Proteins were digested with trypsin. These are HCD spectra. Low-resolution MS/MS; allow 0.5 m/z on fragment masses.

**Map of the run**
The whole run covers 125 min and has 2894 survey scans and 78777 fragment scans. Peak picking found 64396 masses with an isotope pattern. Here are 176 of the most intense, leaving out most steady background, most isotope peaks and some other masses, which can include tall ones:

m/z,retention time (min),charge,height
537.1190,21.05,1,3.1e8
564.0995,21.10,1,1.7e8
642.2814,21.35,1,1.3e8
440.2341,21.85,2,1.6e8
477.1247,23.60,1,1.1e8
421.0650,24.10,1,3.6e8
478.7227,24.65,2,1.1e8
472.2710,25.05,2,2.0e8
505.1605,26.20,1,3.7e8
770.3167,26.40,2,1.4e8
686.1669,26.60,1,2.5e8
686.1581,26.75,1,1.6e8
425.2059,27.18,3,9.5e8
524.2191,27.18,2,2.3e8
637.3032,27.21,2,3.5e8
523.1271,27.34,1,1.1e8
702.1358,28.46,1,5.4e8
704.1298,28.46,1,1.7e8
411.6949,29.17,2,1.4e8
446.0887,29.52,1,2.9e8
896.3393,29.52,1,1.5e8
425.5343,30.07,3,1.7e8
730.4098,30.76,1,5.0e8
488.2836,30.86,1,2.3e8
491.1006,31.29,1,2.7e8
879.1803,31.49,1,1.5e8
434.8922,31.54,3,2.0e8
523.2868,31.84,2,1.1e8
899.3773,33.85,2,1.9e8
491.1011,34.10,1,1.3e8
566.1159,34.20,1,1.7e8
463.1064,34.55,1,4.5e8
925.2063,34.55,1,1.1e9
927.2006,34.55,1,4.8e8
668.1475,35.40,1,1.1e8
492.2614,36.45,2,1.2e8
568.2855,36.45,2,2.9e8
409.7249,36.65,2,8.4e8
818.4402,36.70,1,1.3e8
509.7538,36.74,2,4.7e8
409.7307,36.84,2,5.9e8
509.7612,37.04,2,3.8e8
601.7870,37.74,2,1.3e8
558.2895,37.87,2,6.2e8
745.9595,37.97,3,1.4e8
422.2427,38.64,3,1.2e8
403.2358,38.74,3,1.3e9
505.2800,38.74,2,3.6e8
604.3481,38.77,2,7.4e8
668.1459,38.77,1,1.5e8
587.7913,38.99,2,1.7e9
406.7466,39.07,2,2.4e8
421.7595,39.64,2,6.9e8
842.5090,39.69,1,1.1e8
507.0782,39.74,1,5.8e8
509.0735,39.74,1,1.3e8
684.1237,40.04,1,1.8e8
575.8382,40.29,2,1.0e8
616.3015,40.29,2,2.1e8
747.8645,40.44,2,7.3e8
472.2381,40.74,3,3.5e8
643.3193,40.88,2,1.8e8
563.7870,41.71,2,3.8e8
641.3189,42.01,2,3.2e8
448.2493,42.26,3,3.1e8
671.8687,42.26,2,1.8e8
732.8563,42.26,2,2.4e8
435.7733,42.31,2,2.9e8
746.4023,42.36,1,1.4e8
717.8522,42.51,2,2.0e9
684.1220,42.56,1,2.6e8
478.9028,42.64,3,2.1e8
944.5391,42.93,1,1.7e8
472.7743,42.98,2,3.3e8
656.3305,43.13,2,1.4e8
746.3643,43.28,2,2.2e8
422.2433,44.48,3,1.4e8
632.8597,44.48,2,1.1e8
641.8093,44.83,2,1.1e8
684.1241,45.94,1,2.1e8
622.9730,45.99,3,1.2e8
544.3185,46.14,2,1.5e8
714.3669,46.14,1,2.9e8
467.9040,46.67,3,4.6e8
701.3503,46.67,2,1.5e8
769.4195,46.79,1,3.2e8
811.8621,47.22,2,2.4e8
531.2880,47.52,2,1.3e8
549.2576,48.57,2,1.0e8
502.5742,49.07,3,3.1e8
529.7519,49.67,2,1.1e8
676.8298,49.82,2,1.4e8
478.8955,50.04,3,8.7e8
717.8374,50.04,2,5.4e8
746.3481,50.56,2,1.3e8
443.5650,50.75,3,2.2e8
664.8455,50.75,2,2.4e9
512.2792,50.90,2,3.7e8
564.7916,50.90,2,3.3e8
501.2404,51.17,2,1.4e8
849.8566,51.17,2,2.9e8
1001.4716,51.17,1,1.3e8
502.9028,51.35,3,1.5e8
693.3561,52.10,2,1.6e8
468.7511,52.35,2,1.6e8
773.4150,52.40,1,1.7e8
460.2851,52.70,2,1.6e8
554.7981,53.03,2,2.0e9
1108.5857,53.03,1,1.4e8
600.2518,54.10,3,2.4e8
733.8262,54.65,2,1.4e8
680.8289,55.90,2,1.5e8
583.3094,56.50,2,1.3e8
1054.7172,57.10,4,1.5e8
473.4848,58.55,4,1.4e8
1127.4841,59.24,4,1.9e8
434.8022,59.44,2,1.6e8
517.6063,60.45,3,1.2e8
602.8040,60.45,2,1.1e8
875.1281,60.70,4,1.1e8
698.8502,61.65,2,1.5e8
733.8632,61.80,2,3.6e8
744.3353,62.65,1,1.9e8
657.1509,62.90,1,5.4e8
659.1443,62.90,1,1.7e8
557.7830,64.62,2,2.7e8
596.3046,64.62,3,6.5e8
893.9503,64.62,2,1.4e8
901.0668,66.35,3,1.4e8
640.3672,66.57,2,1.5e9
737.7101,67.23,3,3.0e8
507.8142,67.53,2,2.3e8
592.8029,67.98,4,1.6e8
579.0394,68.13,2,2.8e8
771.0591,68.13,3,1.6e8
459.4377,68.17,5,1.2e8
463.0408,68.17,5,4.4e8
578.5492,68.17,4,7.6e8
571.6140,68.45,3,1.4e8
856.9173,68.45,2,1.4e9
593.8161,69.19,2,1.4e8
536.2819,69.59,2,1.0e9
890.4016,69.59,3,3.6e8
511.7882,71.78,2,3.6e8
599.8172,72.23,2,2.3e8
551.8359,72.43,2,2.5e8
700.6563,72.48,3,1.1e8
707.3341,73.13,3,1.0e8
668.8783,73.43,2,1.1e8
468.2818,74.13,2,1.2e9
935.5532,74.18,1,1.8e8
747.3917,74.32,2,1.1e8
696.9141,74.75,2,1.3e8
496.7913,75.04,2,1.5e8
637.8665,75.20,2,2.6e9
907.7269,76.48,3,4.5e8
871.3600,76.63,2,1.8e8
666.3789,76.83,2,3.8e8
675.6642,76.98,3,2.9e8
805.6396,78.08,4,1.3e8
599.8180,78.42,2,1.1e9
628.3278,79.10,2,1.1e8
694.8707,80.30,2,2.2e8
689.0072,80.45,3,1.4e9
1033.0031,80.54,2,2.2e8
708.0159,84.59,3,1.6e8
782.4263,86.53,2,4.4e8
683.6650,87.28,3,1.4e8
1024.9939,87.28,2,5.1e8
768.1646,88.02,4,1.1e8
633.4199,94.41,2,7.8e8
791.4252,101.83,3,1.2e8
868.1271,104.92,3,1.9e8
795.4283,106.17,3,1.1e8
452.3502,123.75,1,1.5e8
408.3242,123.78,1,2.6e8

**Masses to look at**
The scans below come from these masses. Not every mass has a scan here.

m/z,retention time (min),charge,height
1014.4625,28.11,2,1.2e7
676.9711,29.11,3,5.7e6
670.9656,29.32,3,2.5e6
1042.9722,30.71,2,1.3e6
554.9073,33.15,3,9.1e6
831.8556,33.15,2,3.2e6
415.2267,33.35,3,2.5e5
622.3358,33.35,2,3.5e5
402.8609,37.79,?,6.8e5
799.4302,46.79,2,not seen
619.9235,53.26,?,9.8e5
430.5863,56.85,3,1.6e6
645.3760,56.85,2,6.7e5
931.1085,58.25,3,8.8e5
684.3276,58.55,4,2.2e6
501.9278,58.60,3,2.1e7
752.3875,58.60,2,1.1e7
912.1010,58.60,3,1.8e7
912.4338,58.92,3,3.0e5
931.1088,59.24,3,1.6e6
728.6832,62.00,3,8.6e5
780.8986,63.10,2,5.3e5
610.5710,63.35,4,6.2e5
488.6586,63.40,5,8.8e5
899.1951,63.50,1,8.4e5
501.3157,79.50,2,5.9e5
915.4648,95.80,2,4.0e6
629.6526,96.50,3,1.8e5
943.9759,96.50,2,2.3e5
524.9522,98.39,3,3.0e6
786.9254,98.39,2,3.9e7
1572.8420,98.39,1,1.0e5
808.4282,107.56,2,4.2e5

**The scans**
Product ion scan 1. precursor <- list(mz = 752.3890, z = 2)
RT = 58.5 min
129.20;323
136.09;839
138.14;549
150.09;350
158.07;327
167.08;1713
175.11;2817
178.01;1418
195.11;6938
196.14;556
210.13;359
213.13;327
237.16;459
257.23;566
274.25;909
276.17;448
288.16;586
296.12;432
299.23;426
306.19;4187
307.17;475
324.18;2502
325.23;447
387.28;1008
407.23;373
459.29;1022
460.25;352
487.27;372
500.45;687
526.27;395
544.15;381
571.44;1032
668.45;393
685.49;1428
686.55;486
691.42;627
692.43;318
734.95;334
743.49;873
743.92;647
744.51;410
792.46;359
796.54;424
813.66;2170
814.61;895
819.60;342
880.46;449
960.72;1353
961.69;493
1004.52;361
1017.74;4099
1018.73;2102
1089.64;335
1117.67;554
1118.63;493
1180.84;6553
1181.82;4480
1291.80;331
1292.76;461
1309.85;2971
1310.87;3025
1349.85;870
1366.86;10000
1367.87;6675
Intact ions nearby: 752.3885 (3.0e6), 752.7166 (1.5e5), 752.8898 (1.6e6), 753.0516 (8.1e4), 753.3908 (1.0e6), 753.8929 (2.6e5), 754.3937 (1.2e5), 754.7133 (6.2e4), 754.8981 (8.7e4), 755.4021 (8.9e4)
Sequence: HGEYGFQNALIVR
Confidence in the match: confident
Ion assignments:
m/z 175.11: y1
m/z 274.25: y2
m/z 387.28: y3
m/z 500.45: y4
m/z 571.44: y5
m/z 685.49: y6
m/z 813.66: y7
m/z 407.23: y7++
m/z 960.72: y8
m/z 1017.74: y9
m/z 1180.84: y10
m/z 1309.85: y11
m/z 1366.86: y12
m/z 195.11: b2
m/z 324.18: b3
m/z 487.27: b4
m/z 544.15: b5
m/z 691.42: b6
m/z 1004.52: b9
m/z 1117.67: b10
m/z 158.07: y1-NH3
m/z 257.23: y2-NH3
m/z 668.45: y6-NH3
m/z 796.54: y7-NH3
m/z 1291.80: y11-H2O
m/z 1292.76: y11-NH3
m/z 1349.85: y12-NH3
m/z 306.19: b3-H2O
m/z 526.27: b5-H2O
m/z 167.08: a2
m/z 296.12: a3
m/z 459.29: a4
m/z 1089.64: a10
m/z 743.49: precursor-H2O++
m/z 136.09: imm Y
m/z 686.55: y6 13C
m/z 692.43: b6 13C
m/z 814.61: y7 13C
m/z 961.69: y8 13C
m/z 1018.73: y9 13C
m/z 1118.63: b10 13C
m/z 1181.82: y10 13C
m/z 1310.87: y11 13C
m/z 1367.87: y12 13C

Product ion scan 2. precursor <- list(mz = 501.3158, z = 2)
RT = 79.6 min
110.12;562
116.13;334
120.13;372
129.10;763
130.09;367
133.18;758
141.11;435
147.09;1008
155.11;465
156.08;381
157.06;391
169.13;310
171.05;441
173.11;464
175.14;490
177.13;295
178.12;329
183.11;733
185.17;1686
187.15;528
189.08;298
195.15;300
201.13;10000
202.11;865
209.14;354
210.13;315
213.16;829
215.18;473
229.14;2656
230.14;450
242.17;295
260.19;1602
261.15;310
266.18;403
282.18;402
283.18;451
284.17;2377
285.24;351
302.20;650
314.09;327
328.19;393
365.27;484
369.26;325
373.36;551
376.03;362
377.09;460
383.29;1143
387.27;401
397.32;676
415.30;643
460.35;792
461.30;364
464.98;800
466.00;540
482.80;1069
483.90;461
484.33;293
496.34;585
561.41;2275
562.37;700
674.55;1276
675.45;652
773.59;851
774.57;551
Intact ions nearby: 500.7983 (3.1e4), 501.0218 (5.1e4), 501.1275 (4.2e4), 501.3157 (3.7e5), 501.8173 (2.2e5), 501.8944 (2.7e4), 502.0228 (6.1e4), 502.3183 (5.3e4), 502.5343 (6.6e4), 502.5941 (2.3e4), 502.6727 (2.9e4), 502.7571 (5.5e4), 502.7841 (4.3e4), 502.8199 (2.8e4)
Sequence: DLVITSILK
Confidence in the match: confident
Ion assignments:
m/z 147.09: y1
m/z 260.19: y2
m/z 373.36: y3
m/z 460.35: y4
m/z 561.41: y5
m/z 674.55: y6
m/z 773.59: y7
m/z 229.14: b2
m/z 328.19: b3
m/z 129.10: y1-H2O
m/z 201.13: a2
m/z 562.37: y5 13C
m/z 675.45: y6 13C
m/z 774.57: y7 13C

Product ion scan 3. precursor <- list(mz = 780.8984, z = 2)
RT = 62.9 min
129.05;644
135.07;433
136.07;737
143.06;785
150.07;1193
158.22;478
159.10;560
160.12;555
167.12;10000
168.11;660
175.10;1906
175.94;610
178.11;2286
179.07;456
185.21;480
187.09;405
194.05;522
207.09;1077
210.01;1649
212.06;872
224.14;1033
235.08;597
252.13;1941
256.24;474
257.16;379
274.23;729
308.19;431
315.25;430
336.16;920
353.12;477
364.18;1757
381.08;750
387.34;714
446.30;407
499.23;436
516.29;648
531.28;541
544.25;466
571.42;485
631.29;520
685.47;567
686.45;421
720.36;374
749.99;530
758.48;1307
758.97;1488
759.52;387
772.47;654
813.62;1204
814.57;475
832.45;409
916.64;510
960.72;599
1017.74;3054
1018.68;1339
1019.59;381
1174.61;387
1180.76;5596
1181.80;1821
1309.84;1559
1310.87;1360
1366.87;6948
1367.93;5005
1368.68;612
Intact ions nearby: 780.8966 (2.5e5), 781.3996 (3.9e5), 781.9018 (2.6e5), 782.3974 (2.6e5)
Relative to scan 1, this peptide measures about 57.02 Da heavier. Recurring here: that scan's y5, y6, y7, y8, y9, y10, y11 and y12. Shifted by that mass: that scan's b2 to 252.13, b4 to 544.25, b10 to 1174.61.
Sequence: H[Carbamidomethyl]GEYGFQNALIVR
Confidence in the match: leaning
Other possibilities: [Carbamidomethyl]-HGEYGFQNALIVR [doubtful]
Ion assignments for the first candidate:
m/z 175.10: y1
m/z 274.23: y2
m/z 387.34: y3
m/z 571.42: y5
m/z 685.47: y6
m/z 813.62: y7
m/z 960.72: y8
m/z 1017.74: y9
m/z 1180.76: y10
m/z 1309.84: y11
m/z 1366.87: y12
m/z 252.13: b2
m/z 544.25: b4
m/z 1174.61: b10
m/z 158.22: y1-NH3
m/z 256.24: y2-H2O
m/z 167.12: a1
m/z 224.14: a2
m/z 516.29: a4
m/z 136.07: imm Y
m/z 814.57: y7 13C
m/z 1018.68: y9 13C
m/z 1181.80: y10 13C
m/z 1310.87: y11 13C
m/z 1367.93: y12 13C

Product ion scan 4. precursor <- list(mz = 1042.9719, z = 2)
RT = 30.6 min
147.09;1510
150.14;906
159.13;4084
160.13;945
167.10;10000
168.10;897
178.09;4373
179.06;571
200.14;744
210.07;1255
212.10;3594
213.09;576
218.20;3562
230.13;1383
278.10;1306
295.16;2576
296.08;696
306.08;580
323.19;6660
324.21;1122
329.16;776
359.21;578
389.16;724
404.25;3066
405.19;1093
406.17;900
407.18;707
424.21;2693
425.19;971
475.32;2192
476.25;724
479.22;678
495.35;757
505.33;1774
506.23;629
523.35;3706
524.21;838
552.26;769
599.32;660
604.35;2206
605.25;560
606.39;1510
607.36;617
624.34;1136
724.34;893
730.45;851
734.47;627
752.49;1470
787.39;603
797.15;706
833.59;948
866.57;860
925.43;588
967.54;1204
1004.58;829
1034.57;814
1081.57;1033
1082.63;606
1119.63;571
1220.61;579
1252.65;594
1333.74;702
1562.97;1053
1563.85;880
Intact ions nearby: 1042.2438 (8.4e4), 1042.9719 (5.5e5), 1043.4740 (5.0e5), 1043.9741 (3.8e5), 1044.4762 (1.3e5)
Sequence: [Carbamidomethyl]-HQTVTQNTNGNNDEAWAK
Confidence in the match: tentative
Other possibilities: H[Carbamidomethyl]QTVTQNTNGNNDEAWAK [doubtful]
Ion assignments for the first candidate:
m/z 147.09: y1
m/z 218.20: y2
m/z 404.25: y3
m/z 475.32: y4
m/z 604.35: y5
m/z 833.59: y7
m/z 1004.58: y9
m/z 1333.74: y12
m/z 323.19: b2
m/z 424.21: b3
m/z 523.35: b4
m/z 624.34: b5
m/z 752.49: b6
m/z 866.57: b7
m/z 967.54: b8
m/z 1081.57: b9
m/z 1252.65: b11
m/z 200.14: y2-H2O
m/z 306.08: b2-NH3
m/z 505.33: b4-H2O
m/z 606.39: b5-H2O
m/z 734.47: b6-H2O
m/z 167.10: a1
m/z 295.16: a2
m/z 495.35: a4
m/z 724.34: a6
m/z 159.13: imm W
m/z 405.19: y3 13C
m/z 425.19: b3 13C
m/z 476.25: y4 13C
m/z 524.21: b4 13C
m/z 605.25: y5 13C
m/z 1082.63: b9 13C

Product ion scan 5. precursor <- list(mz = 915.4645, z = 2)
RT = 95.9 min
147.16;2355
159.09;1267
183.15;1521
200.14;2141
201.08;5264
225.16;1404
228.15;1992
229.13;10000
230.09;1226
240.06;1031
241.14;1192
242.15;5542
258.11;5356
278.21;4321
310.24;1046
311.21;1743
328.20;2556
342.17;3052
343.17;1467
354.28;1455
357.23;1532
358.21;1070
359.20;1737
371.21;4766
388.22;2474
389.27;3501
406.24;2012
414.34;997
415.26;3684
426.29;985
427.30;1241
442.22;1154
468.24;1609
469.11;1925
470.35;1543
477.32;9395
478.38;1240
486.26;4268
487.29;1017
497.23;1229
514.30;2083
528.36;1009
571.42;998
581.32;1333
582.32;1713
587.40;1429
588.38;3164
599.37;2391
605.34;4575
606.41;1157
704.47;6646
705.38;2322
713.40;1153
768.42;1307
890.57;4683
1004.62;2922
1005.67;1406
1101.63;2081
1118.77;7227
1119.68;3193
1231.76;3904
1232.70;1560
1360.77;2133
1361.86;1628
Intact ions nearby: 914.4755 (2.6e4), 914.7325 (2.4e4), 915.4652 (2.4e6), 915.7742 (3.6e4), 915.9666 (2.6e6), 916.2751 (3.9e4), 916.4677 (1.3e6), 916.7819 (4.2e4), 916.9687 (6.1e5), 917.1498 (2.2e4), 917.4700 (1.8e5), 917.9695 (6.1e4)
Sequence: IDLQEINNWVQAQMK
Confidence in the match: leaning
Other possibilities: LDLQEINNWVQAQMK [doubtful]
Ion assignments for the first candidate:
m/z 147.16: y1
m/z 278.21: y2
m/z 406.24: y3
m/z 477.32: y4
m/z 605.34: y5
m/z 704.47: y6
m/z 890.57: y7
m/z 1004.62: y8
m/z 1118.77: y9
m/z 1231.76: y10
m/z 1360.77: y11
m/z 229.13: b2
m/z 342.17: b3
m/z 470.35: b4
m/z 599.37: b5
m/z 388.22: y3-H2O
m/z 389.27: y3-NH3
m/z 587.40: y5-H2O
m/z 588.38: y5-NH3
m/z 581.32: b5-H2O
m/z 582.32: b5-NH3
m/z 201.08: a2
m/z 571.42: a5
m/z 159.09: imm W
m/z 478.38: y4 13C
m/z 606.41: y5 13C
m/z 705.38: y6 13C
m/z 1005.67: y8 13C
m/z 1119.68: y9 13C
m/z 1232.70: y10 13C
m/z 1361.86: y11 13C

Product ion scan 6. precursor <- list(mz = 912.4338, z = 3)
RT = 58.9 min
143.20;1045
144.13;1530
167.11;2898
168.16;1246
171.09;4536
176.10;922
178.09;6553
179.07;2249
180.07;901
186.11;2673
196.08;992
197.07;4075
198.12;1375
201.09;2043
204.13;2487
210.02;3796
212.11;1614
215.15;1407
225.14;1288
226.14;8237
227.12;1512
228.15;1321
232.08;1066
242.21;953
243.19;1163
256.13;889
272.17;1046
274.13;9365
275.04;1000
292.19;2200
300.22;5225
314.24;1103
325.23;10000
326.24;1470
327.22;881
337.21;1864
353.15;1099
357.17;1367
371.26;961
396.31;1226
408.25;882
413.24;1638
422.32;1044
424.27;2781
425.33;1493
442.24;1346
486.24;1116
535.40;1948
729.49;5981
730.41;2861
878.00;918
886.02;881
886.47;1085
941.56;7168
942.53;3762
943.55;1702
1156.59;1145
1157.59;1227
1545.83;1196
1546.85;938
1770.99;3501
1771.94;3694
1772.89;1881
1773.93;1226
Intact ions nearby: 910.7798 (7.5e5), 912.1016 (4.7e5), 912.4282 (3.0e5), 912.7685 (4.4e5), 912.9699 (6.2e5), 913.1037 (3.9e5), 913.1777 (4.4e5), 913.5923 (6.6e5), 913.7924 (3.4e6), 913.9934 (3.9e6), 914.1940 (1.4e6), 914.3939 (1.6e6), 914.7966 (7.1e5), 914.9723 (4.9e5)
Sequence: VAELQPQVVPQMEESQPDGHLC[Carbamidomethyl]SR via the M+1 peak
Confidence in the match: leaning
Other possibilities: VAELQPQVVPQMEESQ[Deamidated]PDGHLC[Carbamidomethyl]SR [doubtful]
Ion assignments for the first candidate:
m/z 422.32: y3
m/z 535.40: y4
m/z 729.49: y6
m/z 941.56: y8
m/z 1156.59: y10
m/z 1545.83: y13
m/z 1770.99: y15
m/z 886.02: y15++
m/z 171.09: b2
m/z 300.22: b3
m/z 413.24: b4
m/z 143.20: a2
m/z 730.41: y6 13C
m/z 942.53: y8 13C
m/z 1546.85: y13 13C
m/z 1771.94: y15 13C

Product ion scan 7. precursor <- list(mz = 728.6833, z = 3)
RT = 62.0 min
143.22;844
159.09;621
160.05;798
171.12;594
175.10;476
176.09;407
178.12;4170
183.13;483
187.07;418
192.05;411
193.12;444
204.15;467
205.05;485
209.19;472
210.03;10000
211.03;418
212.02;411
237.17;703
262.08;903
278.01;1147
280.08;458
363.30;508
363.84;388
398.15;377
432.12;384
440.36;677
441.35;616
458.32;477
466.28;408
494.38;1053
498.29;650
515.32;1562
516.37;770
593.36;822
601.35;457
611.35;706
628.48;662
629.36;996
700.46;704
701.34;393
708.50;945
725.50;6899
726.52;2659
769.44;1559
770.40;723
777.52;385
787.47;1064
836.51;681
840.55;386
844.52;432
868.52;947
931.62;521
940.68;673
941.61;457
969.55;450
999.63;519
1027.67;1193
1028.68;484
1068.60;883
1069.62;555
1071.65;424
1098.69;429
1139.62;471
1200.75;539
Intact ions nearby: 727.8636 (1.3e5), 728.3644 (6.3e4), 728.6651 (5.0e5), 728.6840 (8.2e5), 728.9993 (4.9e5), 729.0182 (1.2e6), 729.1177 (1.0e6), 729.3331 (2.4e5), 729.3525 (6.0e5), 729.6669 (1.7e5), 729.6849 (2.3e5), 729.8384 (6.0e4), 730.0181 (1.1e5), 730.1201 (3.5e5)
Sequence: VASVHVDC[Carbamidomethyl]MSASSQPLGPWR
Confidence in the match: confident
Ion assignments:
m/z 458.32: y3
m/z 515.32: y4
m/z 628.48: y5
m/z 725.50: y6
m/z 363.30: y6++
m/z 940.68: y8
m/z 1027.67: y9
m/z 1098.69: y10
m/z 171.12: b2
m/z 494.38: b5
m/z 708.50: b7
m/z 868.52: b8
m/z 999.63: b9
m/z 440.36: y3-H2O
m/z 836.51: y7-NH3
m/z 787.47: y14-H2O++
m/z 1068.60: b10-H2O
m/z 1139.62: b11-H2O
m/z 143.22: a2
m/z 840.55: a8
m/z 593.36: b6 or y11++
m/z 159.09: imm W
m/z 726.52: y6 13C
m/z 941.61: y8 13C
m/z 1028.68: y9 13C
m/z 1069.62: b10-H2O 13C

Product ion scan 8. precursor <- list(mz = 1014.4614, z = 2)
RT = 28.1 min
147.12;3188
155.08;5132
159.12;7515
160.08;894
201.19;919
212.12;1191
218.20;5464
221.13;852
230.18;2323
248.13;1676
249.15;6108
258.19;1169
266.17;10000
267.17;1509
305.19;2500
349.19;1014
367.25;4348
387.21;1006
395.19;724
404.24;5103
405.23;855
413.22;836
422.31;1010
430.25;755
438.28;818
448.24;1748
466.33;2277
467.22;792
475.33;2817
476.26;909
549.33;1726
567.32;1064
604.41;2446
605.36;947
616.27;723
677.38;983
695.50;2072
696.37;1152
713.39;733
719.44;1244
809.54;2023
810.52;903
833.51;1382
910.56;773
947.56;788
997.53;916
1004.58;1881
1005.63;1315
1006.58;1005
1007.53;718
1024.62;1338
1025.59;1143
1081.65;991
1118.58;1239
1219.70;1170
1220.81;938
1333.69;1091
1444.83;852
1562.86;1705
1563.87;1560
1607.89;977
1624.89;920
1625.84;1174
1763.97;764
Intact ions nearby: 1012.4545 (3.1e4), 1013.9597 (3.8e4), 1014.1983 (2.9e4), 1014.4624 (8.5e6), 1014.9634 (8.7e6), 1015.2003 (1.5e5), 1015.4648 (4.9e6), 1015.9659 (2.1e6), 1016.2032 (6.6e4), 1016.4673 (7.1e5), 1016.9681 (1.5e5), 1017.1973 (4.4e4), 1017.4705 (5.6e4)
Sequence: HQTVTQNTNGNNDEAWAK
Confidence in the match: confident
Ion assignments:
m/z 147.12: y1
m/z 218.20: y2
m/z 404.24: y3
m/z 475.33: y4
m/z 604.41: y5
m/z 719.44: y6
m/z 833.51: y7
m/z 947.56: y8
m/z 1004.58: y9
m/z 1118.58: y10
m/z 1219.70: y11
m/z 1333.69: y12
m/z 1562.86: y14
m/z 266.17: b2
m/z 367.25: b3
m/z 466.33: b4
m/z 567.32: b5
m/z 695.50: b6
m/z 809.54: b7
m/z 910.56: b8
m/z 1024.62: b9
m/z 1081.65: b10
m/z 1624.89: b15
m/z 201.19: y2-NH3
m/z 387.21: y3-NH3
m/z 248.13: b2-H2O
m/z 249.15: b2-NH3
m/z 349.19: b3-H2O
m/z 448.24: b4-H2O
m/z 549.33: b5-H2O
m/z 677.38: b6-H2O
m/z 438.28: a4
m/z 159.12: imm W
m/z 405.23: y3 13C
m/z 467.22: b4 13C
m/z 476.26: y4 13C
m/z 605.36: y5 13C
m/z 696.37: b6 13C
m/z 810.52: b7 13C
m/z 1220.81: y11 13C
m/z 1563.87: y14 13C

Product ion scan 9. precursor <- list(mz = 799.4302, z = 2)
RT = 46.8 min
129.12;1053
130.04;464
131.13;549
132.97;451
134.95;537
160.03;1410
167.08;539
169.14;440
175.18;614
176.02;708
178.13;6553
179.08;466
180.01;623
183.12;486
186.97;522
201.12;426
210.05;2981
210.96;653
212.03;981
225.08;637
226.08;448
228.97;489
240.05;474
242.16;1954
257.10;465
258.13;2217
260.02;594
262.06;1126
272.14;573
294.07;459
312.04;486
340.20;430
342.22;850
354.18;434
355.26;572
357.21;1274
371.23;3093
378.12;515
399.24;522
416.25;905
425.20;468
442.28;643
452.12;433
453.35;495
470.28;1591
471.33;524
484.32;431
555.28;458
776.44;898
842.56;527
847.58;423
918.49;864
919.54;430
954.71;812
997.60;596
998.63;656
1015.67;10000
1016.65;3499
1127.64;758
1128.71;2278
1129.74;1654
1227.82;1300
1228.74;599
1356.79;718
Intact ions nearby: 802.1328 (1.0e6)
Sequence: IQEVLPAATTASPGSR
Confidence in the match: confident
Ion assignments:
m/z 175.18: y1
m/z 262.06: y2
m/z 416.25: y4
m/z 776.44: y8
m/z 847.58: y9
m/z 918.49: y10
m/z 1015.67: y11
m/z 1128.71: y12
m/z 1227.82: y13
m/z 1356.79: y14
m/z 242.16: b2
m/z 371.23: b3
m/z 470.28: b4
m/z 399.24: y4-NH3
m/z 997.60: y11-H2O
m/z 225.08: b2-NH3
m/z 354.18: b3-NH3
m/z 453.35: b4-NH3
m/z 442.28: a4
m/z 471.33: b4 13C
m/z 919.54: y10 13C
m/z 1016.65: y11 13C
m/z 1129.74: y12 13C
m/z 1228.74: y13 13C

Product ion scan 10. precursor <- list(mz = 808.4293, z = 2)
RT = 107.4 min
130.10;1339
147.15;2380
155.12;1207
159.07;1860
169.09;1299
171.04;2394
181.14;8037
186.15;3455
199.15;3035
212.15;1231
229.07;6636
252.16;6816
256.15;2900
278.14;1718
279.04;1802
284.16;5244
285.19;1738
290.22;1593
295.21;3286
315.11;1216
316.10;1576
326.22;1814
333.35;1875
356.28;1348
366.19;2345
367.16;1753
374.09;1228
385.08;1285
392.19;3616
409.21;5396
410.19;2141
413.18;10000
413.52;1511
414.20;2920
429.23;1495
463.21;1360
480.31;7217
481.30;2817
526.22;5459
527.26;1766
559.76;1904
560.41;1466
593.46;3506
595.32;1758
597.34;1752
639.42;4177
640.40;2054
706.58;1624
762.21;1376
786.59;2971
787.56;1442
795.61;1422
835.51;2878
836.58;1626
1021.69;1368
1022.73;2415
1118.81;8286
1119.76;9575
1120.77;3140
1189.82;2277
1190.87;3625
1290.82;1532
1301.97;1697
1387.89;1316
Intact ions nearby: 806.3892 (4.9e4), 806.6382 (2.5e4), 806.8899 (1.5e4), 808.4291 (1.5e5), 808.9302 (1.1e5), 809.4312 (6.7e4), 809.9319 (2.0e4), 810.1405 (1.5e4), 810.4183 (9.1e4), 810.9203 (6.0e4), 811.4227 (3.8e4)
Sequence: [Carbamyl]-ANPTAPWELIFSVK
Confidence in the match: leaning
Ion assignments:
m/z 147.15: y1
m/z 333.35: y3
m/z 480.31: y4
m/z 593.46: y5
m/z 706.58: y6
m/z 835.51: y7
m/z 1021.69: y8
m/z 1118.81: y9
m/z 559.76: y9++
m/z 1189.82: y10
m/z 1290.82: y11
m/z 1387.89: y12
m/z 229.07: b2
m/z 326.22: b3
m/z 595.32: b6
m/z 130.10: y1-NH3
m/z 463.21: y4-NH3
m/z 212.15: b2-NH3
m/z 409.21: b4-H2O
m/z 159.07: imm W
m/z 836.58: y7 13C

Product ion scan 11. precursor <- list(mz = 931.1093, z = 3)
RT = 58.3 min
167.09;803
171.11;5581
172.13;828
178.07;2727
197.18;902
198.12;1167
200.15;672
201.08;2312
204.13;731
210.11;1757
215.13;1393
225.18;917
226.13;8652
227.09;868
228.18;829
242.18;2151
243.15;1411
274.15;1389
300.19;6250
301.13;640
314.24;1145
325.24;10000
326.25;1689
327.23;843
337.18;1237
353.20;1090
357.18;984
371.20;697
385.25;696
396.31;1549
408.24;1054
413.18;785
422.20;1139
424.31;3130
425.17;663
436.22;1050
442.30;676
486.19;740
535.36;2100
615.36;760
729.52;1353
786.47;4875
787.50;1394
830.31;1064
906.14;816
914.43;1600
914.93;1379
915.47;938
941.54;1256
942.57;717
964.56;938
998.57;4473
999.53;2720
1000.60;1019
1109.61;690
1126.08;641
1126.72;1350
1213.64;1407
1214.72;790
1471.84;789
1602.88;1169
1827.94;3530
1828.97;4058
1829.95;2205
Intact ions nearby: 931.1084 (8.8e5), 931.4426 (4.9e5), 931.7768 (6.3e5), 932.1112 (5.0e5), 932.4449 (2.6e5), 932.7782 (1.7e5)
Sequence: VAELQPQVVPQMEESQPDGH[Carbamidomethyl]LC[Carbamidomethyl]SR
Confidence in the match: leaning
Ion assignments:
m/z 422.20: y3
m/z 535.36: y4
m/z 729.52: y5
m/z 786.47: y6
m/z 998.57: y8
m/z 1213.64: y10
m/z 1471.84: y12
m/z 1602.88: y13
m/z 1827.94: y15
m/z 914.43: y15++
m/z 1126.08: y19++
m/z 171.11: b2
m/z 300.19: b3
m/z 413.18: b4
m/z 442.30: y7-H2O++
m/z 1109.61: y9-NH3
m/z 396.31: b4-NH3
m/z 787.50: y6 13C
m/z 999.53: y8 13C
m/z 1214.72: y10 13C
m/z 1828.97: y15 13C

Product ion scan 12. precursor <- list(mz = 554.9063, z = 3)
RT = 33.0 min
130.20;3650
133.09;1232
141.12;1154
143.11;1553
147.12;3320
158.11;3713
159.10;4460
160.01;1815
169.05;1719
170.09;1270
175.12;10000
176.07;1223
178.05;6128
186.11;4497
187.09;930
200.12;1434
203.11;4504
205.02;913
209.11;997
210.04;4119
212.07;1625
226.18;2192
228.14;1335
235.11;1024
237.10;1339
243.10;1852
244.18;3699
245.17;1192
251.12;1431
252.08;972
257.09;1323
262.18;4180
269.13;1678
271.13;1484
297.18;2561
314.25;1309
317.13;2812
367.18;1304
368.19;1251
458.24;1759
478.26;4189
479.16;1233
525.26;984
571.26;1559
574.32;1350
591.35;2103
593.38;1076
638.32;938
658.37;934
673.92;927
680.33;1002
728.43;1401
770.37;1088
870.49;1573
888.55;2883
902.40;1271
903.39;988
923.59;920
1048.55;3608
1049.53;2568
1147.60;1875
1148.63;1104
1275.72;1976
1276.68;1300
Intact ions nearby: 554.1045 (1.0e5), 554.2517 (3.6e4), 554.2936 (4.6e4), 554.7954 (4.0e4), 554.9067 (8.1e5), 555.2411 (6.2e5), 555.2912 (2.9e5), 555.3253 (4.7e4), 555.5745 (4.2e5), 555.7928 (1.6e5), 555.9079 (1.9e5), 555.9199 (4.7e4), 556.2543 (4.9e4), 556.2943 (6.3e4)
Sequence: MANAGAVC[Carbamidomethyl]C[Carbamidomethyl]HLSEDK
Confidence in the match: confident
Ion assignments:
m/z 147.12: y1
m/z 262.18: y2
m/z 478.26: y4
m/z 591.35: y5
m/z 728.43: y6
m/z 888.55: y7
m/z 297.18: y7+++
m/z 1048.55: y8
m/z 1147.60: y9
m/z 1275.72: y11
m/z 638.32: y11++
m/z 673.92: y12++
m/z 203.11: b2
m/z 317.13: b3
m/z 159.10: b3++
m/z 593.38: b11++
m/z 244.18: y2-H2O
m/z 175.12: a2
m/z 574.32: y9++ or y5-NH3
m/z 479.16: y4 13C
m/z 1049.53: y8 13C
m/z 1148.63: y9 13C
m/z 1276.68: y11 13C

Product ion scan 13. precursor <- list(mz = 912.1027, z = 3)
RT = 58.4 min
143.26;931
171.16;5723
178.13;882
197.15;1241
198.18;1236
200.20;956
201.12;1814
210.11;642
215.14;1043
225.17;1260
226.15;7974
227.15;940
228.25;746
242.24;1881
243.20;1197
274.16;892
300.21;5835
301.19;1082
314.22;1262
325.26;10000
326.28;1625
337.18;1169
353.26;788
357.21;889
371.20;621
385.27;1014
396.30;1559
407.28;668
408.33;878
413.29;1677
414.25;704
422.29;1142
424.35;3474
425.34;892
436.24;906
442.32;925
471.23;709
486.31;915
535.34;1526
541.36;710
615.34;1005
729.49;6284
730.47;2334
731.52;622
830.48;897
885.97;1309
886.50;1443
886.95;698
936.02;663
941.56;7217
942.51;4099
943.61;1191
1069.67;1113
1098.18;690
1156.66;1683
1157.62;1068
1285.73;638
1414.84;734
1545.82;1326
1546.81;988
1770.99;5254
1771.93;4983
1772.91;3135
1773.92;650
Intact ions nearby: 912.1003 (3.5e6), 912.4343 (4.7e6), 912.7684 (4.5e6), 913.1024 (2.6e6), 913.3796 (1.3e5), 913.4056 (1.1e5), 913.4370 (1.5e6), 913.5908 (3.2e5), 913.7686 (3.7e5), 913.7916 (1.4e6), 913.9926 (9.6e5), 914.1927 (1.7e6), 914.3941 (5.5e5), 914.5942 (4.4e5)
Sequence: VAELQPQVVPQMEESQPDGHLC[Carbamidomethyl]SR
Confidence in the match: confident
Ion assignments:
m/z 422.29: y3
m/z 535.34: y4
m/z 729.49: y6
m/z 941.56: y8
m/z 471.23: y8++
m/z 1069.67: y9
m/z 1156.66: y10
m/z 1285.73: y11
m/z 1414.84: y12
m/z 1545.82: y13
m/z 1770.99: y15
m/z 885.97: y15++
m/z 171.16: b2
m/z 300.21: b3
m/z 413.29: b4
m/z 541.36: b5
m/z 143.26: a2
m/z 385.27: a4
m/z 730.47: y6 13C
m/z 942.51: y8 13C
m/z 1157.62: y10 13C
m/z 1546.81: y13 13C
m/z 1771.93: y15 13C

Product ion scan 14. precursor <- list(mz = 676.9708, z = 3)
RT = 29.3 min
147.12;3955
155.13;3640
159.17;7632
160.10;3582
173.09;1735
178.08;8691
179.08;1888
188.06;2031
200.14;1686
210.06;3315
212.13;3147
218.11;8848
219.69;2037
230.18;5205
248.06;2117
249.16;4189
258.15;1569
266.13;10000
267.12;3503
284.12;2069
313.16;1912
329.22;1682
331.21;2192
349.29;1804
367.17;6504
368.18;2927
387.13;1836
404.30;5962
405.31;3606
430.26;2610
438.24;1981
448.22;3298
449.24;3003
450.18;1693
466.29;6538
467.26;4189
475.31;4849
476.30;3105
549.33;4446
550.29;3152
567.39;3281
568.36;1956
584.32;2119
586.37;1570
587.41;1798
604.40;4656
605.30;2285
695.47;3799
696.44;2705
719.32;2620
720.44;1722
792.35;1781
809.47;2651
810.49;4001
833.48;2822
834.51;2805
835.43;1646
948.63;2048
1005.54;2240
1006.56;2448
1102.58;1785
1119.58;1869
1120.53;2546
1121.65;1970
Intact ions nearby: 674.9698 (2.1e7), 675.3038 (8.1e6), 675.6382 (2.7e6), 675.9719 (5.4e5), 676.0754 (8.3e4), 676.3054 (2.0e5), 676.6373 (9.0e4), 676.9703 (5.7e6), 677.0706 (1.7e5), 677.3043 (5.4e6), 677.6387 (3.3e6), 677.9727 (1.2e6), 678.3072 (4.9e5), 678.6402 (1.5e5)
Relative to scan 8, the neutral mass is about 0.98 Da heavier. Recurring here: that scan's b7, y1, y2, y3, y4, y5, y6 and y7.
Sequence: HQTVTQNTNGN[Deamidated]NDEAWAK
Confidence in the match: tentative
Other possibilities: HQTVTQNTNGNN[Deamidated]DEAWAK [doubtful]; HQTVTQNTN[Deamidated]GNNDEAWAK [doubtful]
Ion assignments for the first candidate:
m/z 147.12: y1
m/z 218.11: y2
m/z 404.30: y3
m/z 475.31: y4
m/z 604.40: y5
m/z 719.32: y6
m/z 833.48: y7
m/z 1005.54: y9
m/z 1119.58: y10
m/z 266.13: b2
m/z 367.17: b3
m/z 466.29: b4
m/z 567.39: b5
m/z 284.12: b5++
m/z 695.47: b6
m/z 809.47: b7
m/z 200.14: y2-H2O
m/z 586.37: y5-H2O
m/z 587.41: y5-NH3
m/z 248.06: b2-H2O
m/z 249.16: b2-NH3
m/z 349.29: b3-H2O
m/z 549.33: b5-H2O
m/z 792.35: b7-NH3
m/z 1006.56: b9-H2O
m/z 159.17: imm W
m/z 605.30: y5 13C

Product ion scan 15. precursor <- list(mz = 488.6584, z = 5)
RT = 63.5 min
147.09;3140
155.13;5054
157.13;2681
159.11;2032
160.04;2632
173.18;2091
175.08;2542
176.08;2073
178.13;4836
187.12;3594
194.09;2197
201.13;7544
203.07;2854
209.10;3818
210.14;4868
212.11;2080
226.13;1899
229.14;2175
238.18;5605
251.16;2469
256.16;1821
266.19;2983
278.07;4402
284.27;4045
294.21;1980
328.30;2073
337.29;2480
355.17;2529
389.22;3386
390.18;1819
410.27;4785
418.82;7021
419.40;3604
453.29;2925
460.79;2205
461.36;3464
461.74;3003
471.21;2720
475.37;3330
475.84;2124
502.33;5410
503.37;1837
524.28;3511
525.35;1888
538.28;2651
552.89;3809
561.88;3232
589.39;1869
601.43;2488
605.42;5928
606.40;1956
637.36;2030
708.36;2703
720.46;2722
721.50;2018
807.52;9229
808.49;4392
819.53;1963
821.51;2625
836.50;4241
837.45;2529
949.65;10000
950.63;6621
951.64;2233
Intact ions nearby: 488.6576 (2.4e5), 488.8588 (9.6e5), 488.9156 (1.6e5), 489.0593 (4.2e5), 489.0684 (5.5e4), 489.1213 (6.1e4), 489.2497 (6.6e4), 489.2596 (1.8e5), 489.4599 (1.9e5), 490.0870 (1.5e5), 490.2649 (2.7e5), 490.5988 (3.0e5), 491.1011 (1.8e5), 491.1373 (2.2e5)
Sequence: KAVGHLDDLPGTLSDLSDLHAHK
Confidence in the match: confident
Ion assignments:
m/z 147.09: y1
m/z 284.27: y2
m/z 355.17: y3
m/z 605.42: y5
m/z 720.46: y6
m/z 807.52: y7
m/z 460.79: y8++
m/z 561.88: y10++
m/z 836.50: b8
m/z 418.82: b8++
m/z 949.65: b9
m/z 337.29: y3-H2O
m/z 589.39: b6-NH3
m/z 819.53: b8-NH3
m/z 328.30: a4
m/z 808.49: y7 13C
m/z 837.45: b8 13C
m/z 950.63: b9 13C

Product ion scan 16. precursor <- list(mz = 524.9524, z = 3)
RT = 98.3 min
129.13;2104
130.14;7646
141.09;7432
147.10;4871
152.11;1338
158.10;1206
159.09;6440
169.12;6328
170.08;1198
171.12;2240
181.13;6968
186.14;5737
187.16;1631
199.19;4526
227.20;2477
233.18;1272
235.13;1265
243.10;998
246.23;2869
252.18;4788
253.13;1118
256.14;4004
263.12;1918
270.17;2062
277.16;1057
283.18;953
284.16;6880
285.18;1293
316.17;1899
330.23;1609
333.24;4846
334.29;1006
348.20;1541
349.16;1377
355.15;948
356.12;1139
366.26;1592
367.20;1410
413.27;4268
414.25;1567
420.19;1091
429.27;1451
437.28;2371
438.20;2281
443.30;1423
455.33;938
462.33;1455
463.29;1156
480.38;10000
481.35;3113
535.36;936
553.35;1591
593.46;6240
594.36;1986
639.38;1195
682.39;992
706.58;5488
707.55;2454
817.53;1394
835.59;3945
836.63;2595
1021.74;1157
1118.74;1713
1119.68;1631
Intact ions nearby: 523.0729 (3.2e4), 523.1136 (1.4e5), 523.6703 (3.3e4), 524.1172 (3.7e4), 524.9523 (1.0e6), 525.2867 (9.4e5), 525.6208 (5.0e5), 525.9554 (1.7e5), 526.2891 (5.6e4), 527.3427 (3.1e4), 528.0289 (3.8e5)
Sequence: ANPTAPWELIFSVK
Confidence in the match: confident
Ion assignments:
m/z 147.10: y1
m/z 246.23: y2
m/z 333.24: y3
m/z 480.38: y4
m/z 593.46: y5
m/z 706.58: y6
m/z 835.59: y7
m/z 1021.74: y8
m/z 1118.74: y9
m/z 186.14: b2
m/z 283.18: b3
m/z 455.33: b5
m/z 129.13: y1-H2O
m/z 130.14: y1-NH3
m/z 462.33: y4-H2O
m/z 817.53: y7-H2O
m/z 169.12: b2-NH3
m/z 366.26: b4-H2O
m/z 437.28: b5-H2O
m/z 535.36: b6-NH3
m/z 159.09: imm W
m/z 481.35: y4 13C
m/z 594.36: y5 13C
m/z 707.55: y6 13C
m/z 836.63: y7 13C

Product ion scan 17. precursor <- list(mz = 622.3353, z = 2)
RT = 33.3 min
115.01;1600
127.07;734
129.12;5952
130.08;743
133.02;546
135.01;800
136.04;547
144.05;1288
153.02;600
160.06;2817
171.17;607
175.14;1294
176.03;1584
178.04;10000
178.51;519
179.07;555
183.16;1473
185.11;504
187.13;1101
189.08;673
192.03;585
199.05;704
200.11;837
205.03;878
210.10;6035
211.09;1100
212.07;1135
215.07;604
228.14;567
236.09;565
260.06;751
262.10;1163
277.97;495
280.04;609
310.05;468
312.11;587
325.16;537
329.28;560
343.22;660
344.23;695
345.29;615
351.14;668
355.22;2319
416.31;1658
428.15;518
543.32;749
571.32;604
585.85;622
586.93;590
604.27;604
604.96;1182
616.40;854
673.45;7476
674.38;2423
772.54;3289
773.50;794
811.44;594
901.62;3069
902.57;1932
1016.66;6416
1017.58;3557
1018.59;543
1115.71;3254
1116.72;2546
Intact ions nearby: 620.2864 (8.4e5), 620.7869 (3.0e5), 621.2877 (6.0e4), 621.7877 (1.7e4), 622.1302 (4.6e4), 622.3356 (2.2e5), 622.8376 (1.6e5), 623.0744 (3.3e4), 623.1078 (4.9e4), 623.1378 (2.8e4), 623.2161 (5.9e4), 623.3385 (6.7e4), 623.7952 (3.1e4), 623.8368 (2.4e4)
Sequence: KVDEVGAEALGR
Confidence in the match: confident
Ion assignments:
m/z 175.14: y1
m/z 416.31: y4
m/z 616.40: y6
m/z 673.45: y7
m/z 772.54: y8
m/z 901.62: y9
m/z 1016.66: y10
m/z 1115.71: y11
m/z 228.14: b2
m/z 343.22: b3
m/z 571.32: b5
m/z 210.10: b2-H2O
m/z 325.16: b3-H2O
m/z 811.44: b8-NH3
m/z 200.11: a2
m/z 543.32: a5
m/z 674.38: y7 13C
m/z 773.50: y8 13C
m/z 902.57: y9 13C
m/z 1017.58: y10 13C
m/z 1116.72: y11 13C

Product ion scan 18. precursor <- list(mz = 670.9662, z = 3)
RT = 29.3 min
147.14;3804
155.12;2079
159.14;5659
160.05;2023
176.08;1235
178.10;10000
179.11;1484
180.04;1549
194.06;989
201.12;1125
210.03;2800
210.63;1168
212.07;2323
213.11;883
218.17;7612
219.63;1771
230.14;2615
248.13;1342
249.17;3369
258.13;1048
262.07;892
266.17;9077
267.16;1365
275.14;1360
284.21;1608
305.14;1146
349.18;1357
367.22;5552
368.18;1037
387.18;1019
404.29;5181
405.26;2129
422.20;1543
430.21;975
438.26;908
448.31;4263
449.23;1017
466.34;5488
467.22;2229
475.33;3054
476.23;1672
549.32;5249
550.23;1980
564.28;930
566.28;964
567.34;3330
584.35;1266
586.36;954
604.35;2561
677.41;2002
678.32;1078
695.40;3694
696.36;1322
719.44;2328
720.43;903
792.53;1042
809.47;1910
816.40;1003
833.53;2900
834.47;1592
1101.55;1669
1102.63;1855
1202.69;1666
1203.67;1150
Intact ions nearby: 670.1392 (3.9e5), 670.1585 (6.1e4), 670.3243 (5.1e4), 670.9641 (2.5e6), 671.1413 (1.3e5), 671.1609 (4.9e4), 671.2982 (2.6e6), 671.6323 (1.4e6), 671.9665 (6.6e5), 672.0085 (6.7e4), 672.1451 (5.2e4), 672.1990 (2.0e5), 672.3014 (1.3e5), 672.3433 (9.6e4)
Sequence: HQTVTQNTN[Ammonia-loss]GNNDEAWAK
Confidence in the match: doubtful
Other possibilities: HQTVTQNTNGN[Ammonia-loss]NDEAWAK [doubtful]; HQTVTQNTNGNN[Ammonia-loss]DEAWAK [doubtful]
Ion assignments for the first candidate:
m/z 147.14: y1
m/z 218.17: y2
m/z 404.29: y3
m/z 475.33: y4
m/z 604.35: y5
m/z 719.44: y6
m/z 833.53: y7
m/z 1101.55: y10
m/z 1202.69: y11
m/z 266.17: b2
m/z 367.22: b3
m/z 466.34: b4
m/z 567.34: b5
m/z 284.21: b5++
m/z 695.40: b6
m/z 809.47: b7
m/z 586.36: y5-H2O
m/z 816.40: y7-NH3
m/z 248.13: b2-H2O
m/z 249.17: b2-NH3
m/z 349.18: b3-H2O
m/z 448.31: b4-H2O
m/z 549.32: b5-H2O
m/z 677.41: b6-H2O
m/z 438.26: a4
m/z 159.14: imm W
m/z 368.18: b3 13C
m/z 467.22: b4 13C
m/z 550.23: b5-H2O 13C
m/z 696.36: b6 13C
m/z 720.43: y6 13C
m/z 834.47: y7 13C
m/z 1203.67: y11 13C

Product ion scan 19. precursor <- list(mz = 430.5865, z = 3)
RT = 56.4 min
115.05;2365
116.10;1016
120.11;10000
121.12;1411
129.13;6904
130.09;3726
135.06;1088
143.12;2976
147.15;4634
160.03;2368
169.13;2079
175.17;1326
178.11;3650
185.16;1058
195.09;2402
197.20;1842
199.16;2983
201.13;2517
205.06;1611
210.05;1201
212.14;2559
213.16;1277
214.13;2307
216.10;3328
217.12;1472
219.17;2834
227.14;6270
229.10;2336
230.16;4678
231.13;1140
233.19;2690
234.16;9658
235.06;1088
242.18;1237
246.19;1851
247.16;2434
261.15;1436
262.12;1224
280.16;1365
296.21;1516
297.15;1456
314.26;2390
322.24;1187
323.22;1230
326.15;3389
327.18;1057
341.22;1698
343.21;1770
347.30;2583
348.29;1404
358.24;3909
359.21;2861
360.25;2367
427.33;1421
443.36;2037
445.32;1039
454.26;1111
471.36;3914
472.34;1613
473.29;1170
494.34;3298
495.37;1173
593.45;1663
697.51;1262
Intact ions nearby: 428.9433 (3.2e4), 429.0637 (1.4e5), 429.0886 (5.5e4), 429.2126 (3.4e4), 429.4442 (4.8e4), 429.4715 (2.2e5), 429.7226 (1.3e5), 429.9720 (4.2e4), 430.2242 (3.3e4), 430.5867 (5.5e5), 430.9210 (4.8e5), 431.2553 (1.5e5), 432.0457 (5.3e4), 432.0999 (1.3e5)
Sequence: KTQIPEVFLSK
Confidence in the match: confident
Ion assignments:
m/z 147.15: y1
m/z 234.16: y2
m/z 347.30: y3
m/z 494.34: y4
m/z 593.45: y5
m/z 230.16: b2
m/z 358.24: b3
m/z 471.36: b4
m/z 697.51: b6
m/z 129.13: y1-H2O
m/z 212.14: b2-H2O
m/z 341.22: b3-NH3
m/z 454.26: b4-NH3
m/z 443.36: a4
m/z 120.11: imm F
m/z 495.37: y4 13C

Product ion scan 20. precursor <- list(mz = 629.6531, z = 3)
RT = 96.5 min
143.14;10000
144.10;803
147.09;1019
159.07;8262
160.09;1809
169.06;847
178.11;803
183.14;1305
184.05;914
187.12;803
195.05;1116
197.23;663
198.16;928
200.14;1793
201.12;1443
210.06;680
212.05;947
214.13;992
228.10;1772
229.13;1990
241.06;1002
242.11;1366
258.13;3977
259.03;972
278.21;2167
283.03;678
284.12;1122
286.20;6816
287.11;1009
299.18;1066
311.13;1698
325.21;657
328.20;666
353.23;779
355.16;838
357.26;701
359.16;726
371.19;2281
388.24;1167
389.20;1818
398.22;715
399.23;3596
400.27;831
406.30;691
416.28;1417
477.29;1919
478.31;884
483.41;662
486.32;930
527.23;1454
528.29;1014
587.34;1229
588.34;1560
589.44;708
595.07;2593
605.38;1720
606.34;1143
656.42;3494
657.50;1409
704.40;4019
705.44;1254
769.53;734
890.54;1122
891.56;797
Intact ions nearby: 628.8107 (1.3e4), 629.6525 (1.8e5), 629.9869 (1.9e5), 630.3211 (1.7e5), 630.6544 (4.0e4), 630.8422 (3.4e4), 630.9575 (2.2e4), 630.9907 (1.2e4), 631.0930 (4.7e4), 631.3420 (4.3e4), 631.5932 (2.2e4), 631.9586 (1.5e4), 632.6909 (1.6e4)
Sequence: [Carbamidomethyl]-IDLQEINNWVQAQMK
Confidence in the match: leaning
Other possibilities: [Carbamidomethyl]-LDLQEINNWVQAQMK [doubtful]
Ion assignments for the first candidate:
m/z 147.09: y1
m/z 278.21: y2
m/z 406.30: y3
m/z 477.29: y4
m/z 605.38: y5
m/z 704.40: y6
m/z 890.54: y7
m/z 286.20: b2
m/z 399.23: b3
m/z 527.23: b4
m/z 656.42: b5
m/z 769.53: b6
m/z 388.24: y3-H2O
m/z 389.20: y3-NH3
m/z 587.34: y5-H2O
m/z 588.34: y5-NH3
m/z 143.14: a1
m/z 258.13: a2
m/z 371.19: a3
m/z 159.07: imm W
m/z 400.27: b3 13C
m/z 589.44: y5-NH3 13C
m/z 657.50: b5 13C
m/z 705.44: y6 13C
m/z 891.56: y7 13C

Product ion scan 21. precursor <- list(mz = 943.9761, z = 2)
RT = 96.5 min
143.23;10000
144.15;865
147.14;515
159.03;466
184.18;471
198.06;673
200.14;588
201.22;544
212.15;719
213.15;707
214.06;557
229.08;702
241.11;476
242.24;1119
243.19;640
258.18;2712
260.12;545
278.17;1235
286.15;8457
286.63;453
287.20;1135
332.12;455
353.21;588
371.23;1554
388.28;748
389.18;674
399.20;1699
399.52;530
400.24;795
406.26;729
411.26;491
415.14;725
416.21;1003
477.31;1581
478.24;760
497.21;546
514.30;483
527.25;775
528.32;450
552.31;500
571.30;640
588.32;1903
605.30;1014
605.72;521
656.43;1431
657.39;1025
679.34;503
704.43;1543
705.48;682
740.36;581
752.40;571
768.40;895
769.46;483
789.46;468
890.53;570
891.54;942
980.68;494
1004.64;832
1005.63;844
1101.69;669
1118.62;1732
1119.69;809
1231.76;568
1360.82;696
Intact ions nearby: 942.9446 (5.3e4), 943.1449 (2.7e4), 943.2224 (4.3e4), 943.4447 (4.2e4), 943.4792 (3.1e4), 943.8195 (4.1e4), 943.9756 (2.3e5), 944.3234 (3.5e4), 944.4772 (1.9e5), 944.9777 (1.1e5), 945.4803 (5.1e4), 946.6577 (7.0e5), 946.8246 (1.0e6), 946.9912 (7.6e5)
Sequence: [Carbamidomethyl]-IDLQEINNWVQAQMK
Confidence in the match: leaning
Other possibilities: [Carbamidomethyl]-LDLQEINNWVQAQMK [doubtful]
Ion assignments for the first candidate:
m/z 147.14: y1
m/z 278.17: y2
m/z 406.26: y3
m/z 477.31: y4
m/z 605.30: y5
m/z 704.43: y6
m/z 890.53: y7
m/z 1004.64: y8
m/z 1118.62: y9
m/z 1231.76: y10
m/z 1360.82: y11
m/z 286.15: b2
m/z 399.20: b3
m/z 527.25: b4
m/z 656.43: b5
m/z 769.46: b6
m/z 260.12: y2-H2O
m/z 388.28: y3-H2O
m/z 588.32: y5-NH3
m/z 752.40: b6-NH3
m/z 143.23: a1
m/z 258.18: a2
m/z 371.23: a3
m/z 159.03: imm W
m/z 705.48: y6 13C
m/z 1119.69: y9 13C

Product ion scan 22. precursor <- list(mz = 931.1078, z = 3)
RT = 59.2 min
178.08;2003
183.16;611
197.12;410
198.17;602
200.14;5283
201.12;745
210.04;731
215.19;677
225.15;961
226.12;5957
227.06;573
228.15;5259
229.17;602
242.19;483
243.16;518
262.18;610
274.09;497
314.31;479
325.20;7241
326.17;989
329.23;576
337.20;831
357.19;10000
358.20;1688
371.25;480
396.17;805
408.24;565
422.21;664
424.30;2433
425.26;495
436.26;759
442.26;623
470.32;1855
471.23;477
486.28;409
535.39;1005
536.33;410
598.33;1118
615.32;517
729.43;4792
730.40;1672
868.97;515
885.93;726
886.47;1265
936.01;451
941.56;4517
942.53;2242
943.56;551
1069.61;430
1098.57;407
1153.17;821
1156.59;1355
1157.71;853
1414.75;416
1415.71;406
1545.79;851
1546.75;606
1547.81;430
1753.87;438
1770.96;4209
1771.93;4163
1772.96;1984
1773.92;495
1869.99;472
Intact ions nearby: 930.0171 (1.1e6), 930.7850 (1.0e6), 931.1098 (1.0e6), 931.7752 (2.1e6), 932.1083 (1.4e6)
Relative to scan 13, the neutral mass is about 57.02 Da heavier. Shared peaks include that scan's y6, y8, y9, y10, y12, y13, y15 and y15++. Moved by the same mass: scan 13's b2 to 228.15, b3 to 357.19, b4 to 470.32, b5 to 598.33.
Sequence: [Carbamidomethyl]-VAELQPQVVPQMEESQPDGHLC[Carbamidomethyl]SR
Confidence in the match: leaning
Ion assignments:
m/z 262.18: y2
m/z 422.21: y3
m/z 535.39: y4
m/z 729.43: y6
m/z 941.56: y8
m/z 1069.61: y9
m/z 1156.59: y10
m/z 1414.75: y12
m/z 1545.79: y13
m/z 1770.96: y15
m/z 885.93: y15++
m/z 1869.99: y16
m/z 228.15: b2
m/z 357.19: b3
m/z 470.32: b4
m/z 598.33: b5
m/z 1753.87: y15-NH3
m/z 200.14: a2
m/z 329.23: a3
m/z 442.26: a4
m/z 358.20: b3 13C
m/z 471.23: b4 13C
m/z 536.33: y4 13C
m/z 730.40: y6 13C
m/z 942.53: y8 13C
m/z 1157.71: y10 13C
m/z 1415.71: y12 13C
m/z 1546.75: y13 13C
m/z 1771.93: y15 13C

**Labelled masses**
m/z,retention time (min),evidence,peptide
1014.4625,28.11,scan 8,HQTVTQNTNGNNDEAWAK
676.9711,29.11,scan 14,HQTVTQNTNGN[Deamidated]NDEAWAK (site uncertain)
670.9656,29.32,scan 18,HQTVTQNTN[Ammonia-loss]GNNDEAWAK (only a guess)
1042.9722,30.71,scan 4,[Carbamidomethyl]-HQTVTQNTNGNNDEAWAK (uncertain)
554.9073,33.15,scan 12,MANAGAVC[Carbamidomethyl]C[Carbamidomethyl]HLSEDK
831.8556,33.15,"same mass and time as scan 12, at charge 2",MANAGAVC[Carbamidomethyl]C[Carbamidomethyl]HLSEDK
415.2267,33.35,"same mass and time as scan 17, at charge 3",KVDEVGAEALGR
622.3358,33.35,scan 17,KVDEVGAEALGR
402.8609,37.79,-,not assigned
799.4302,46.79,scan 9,IQEVLPAATTASPGSR
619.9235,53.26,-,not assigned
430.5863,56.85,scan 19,KTQIPEVFLSK
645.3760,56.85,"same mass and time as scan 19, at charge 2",KTQIPEVFLSK
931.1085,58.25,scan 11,VAELQPQVVPQMEESQPDGH[Carbamidomethyl]LC[Carbamidomethyl]SR (uncertain)
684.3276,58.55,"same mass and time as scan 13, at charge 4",VAELQPQVVPQMEESQPDGHLC[Carbamidomethyl]SR
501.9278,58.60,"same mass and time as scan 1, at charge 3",HGEYGFQNALIVR
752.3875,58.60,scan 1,HGEYGFQNALIVR
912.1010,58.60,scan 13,VAELQPQVVPQMEESQPDGHLC[Carbamidomethyl]SR
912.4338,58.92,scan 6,VAELQPQVVPQMEESQPDGHLC[Carbamidomethyl]SR via the M+1 peak (uncertain)
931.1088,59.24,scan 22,[Carbamidomethyl]-VAELQPQVVPQMEESQPDGHLC[Carbamidomethyl]SR (uncertain)
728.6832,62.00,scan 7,VASVHVDC[Carbamidomethyl]MSASSQPLGPWR
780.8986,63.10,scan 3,H[Carbamidomethyl]GEYGFQNALIVR (site uncertain)
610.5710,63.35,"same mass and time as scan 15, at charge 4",KAVGHLDDLPGTLSDLSDLHAHK
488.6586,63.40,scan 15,KAVGHLDDLPGTLSDLSDLHAHK
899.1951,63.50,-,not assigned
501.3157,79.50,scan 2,DLVITSILK
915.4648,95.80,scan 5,IDLQEINNWVQAQMK (I or L uncertain)
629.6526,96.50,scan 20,[Carbamidomethyl]-IDLQEINNWVQAQMK (uncertain)
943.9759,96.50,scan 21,[Carbamidomethyl]-IDLQEINNWVQAQMK (uncertain)
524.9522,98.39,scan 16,ANPTAPWELIFSVK
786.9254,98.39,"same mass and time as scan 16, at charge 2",ANPTAPWELIFSVK
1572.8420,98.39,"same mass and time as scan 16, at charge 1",ANPTAPWELIFSVK
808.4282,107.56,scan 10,[Carbamyl]-ANPTAPWELIFSVK (uncertain)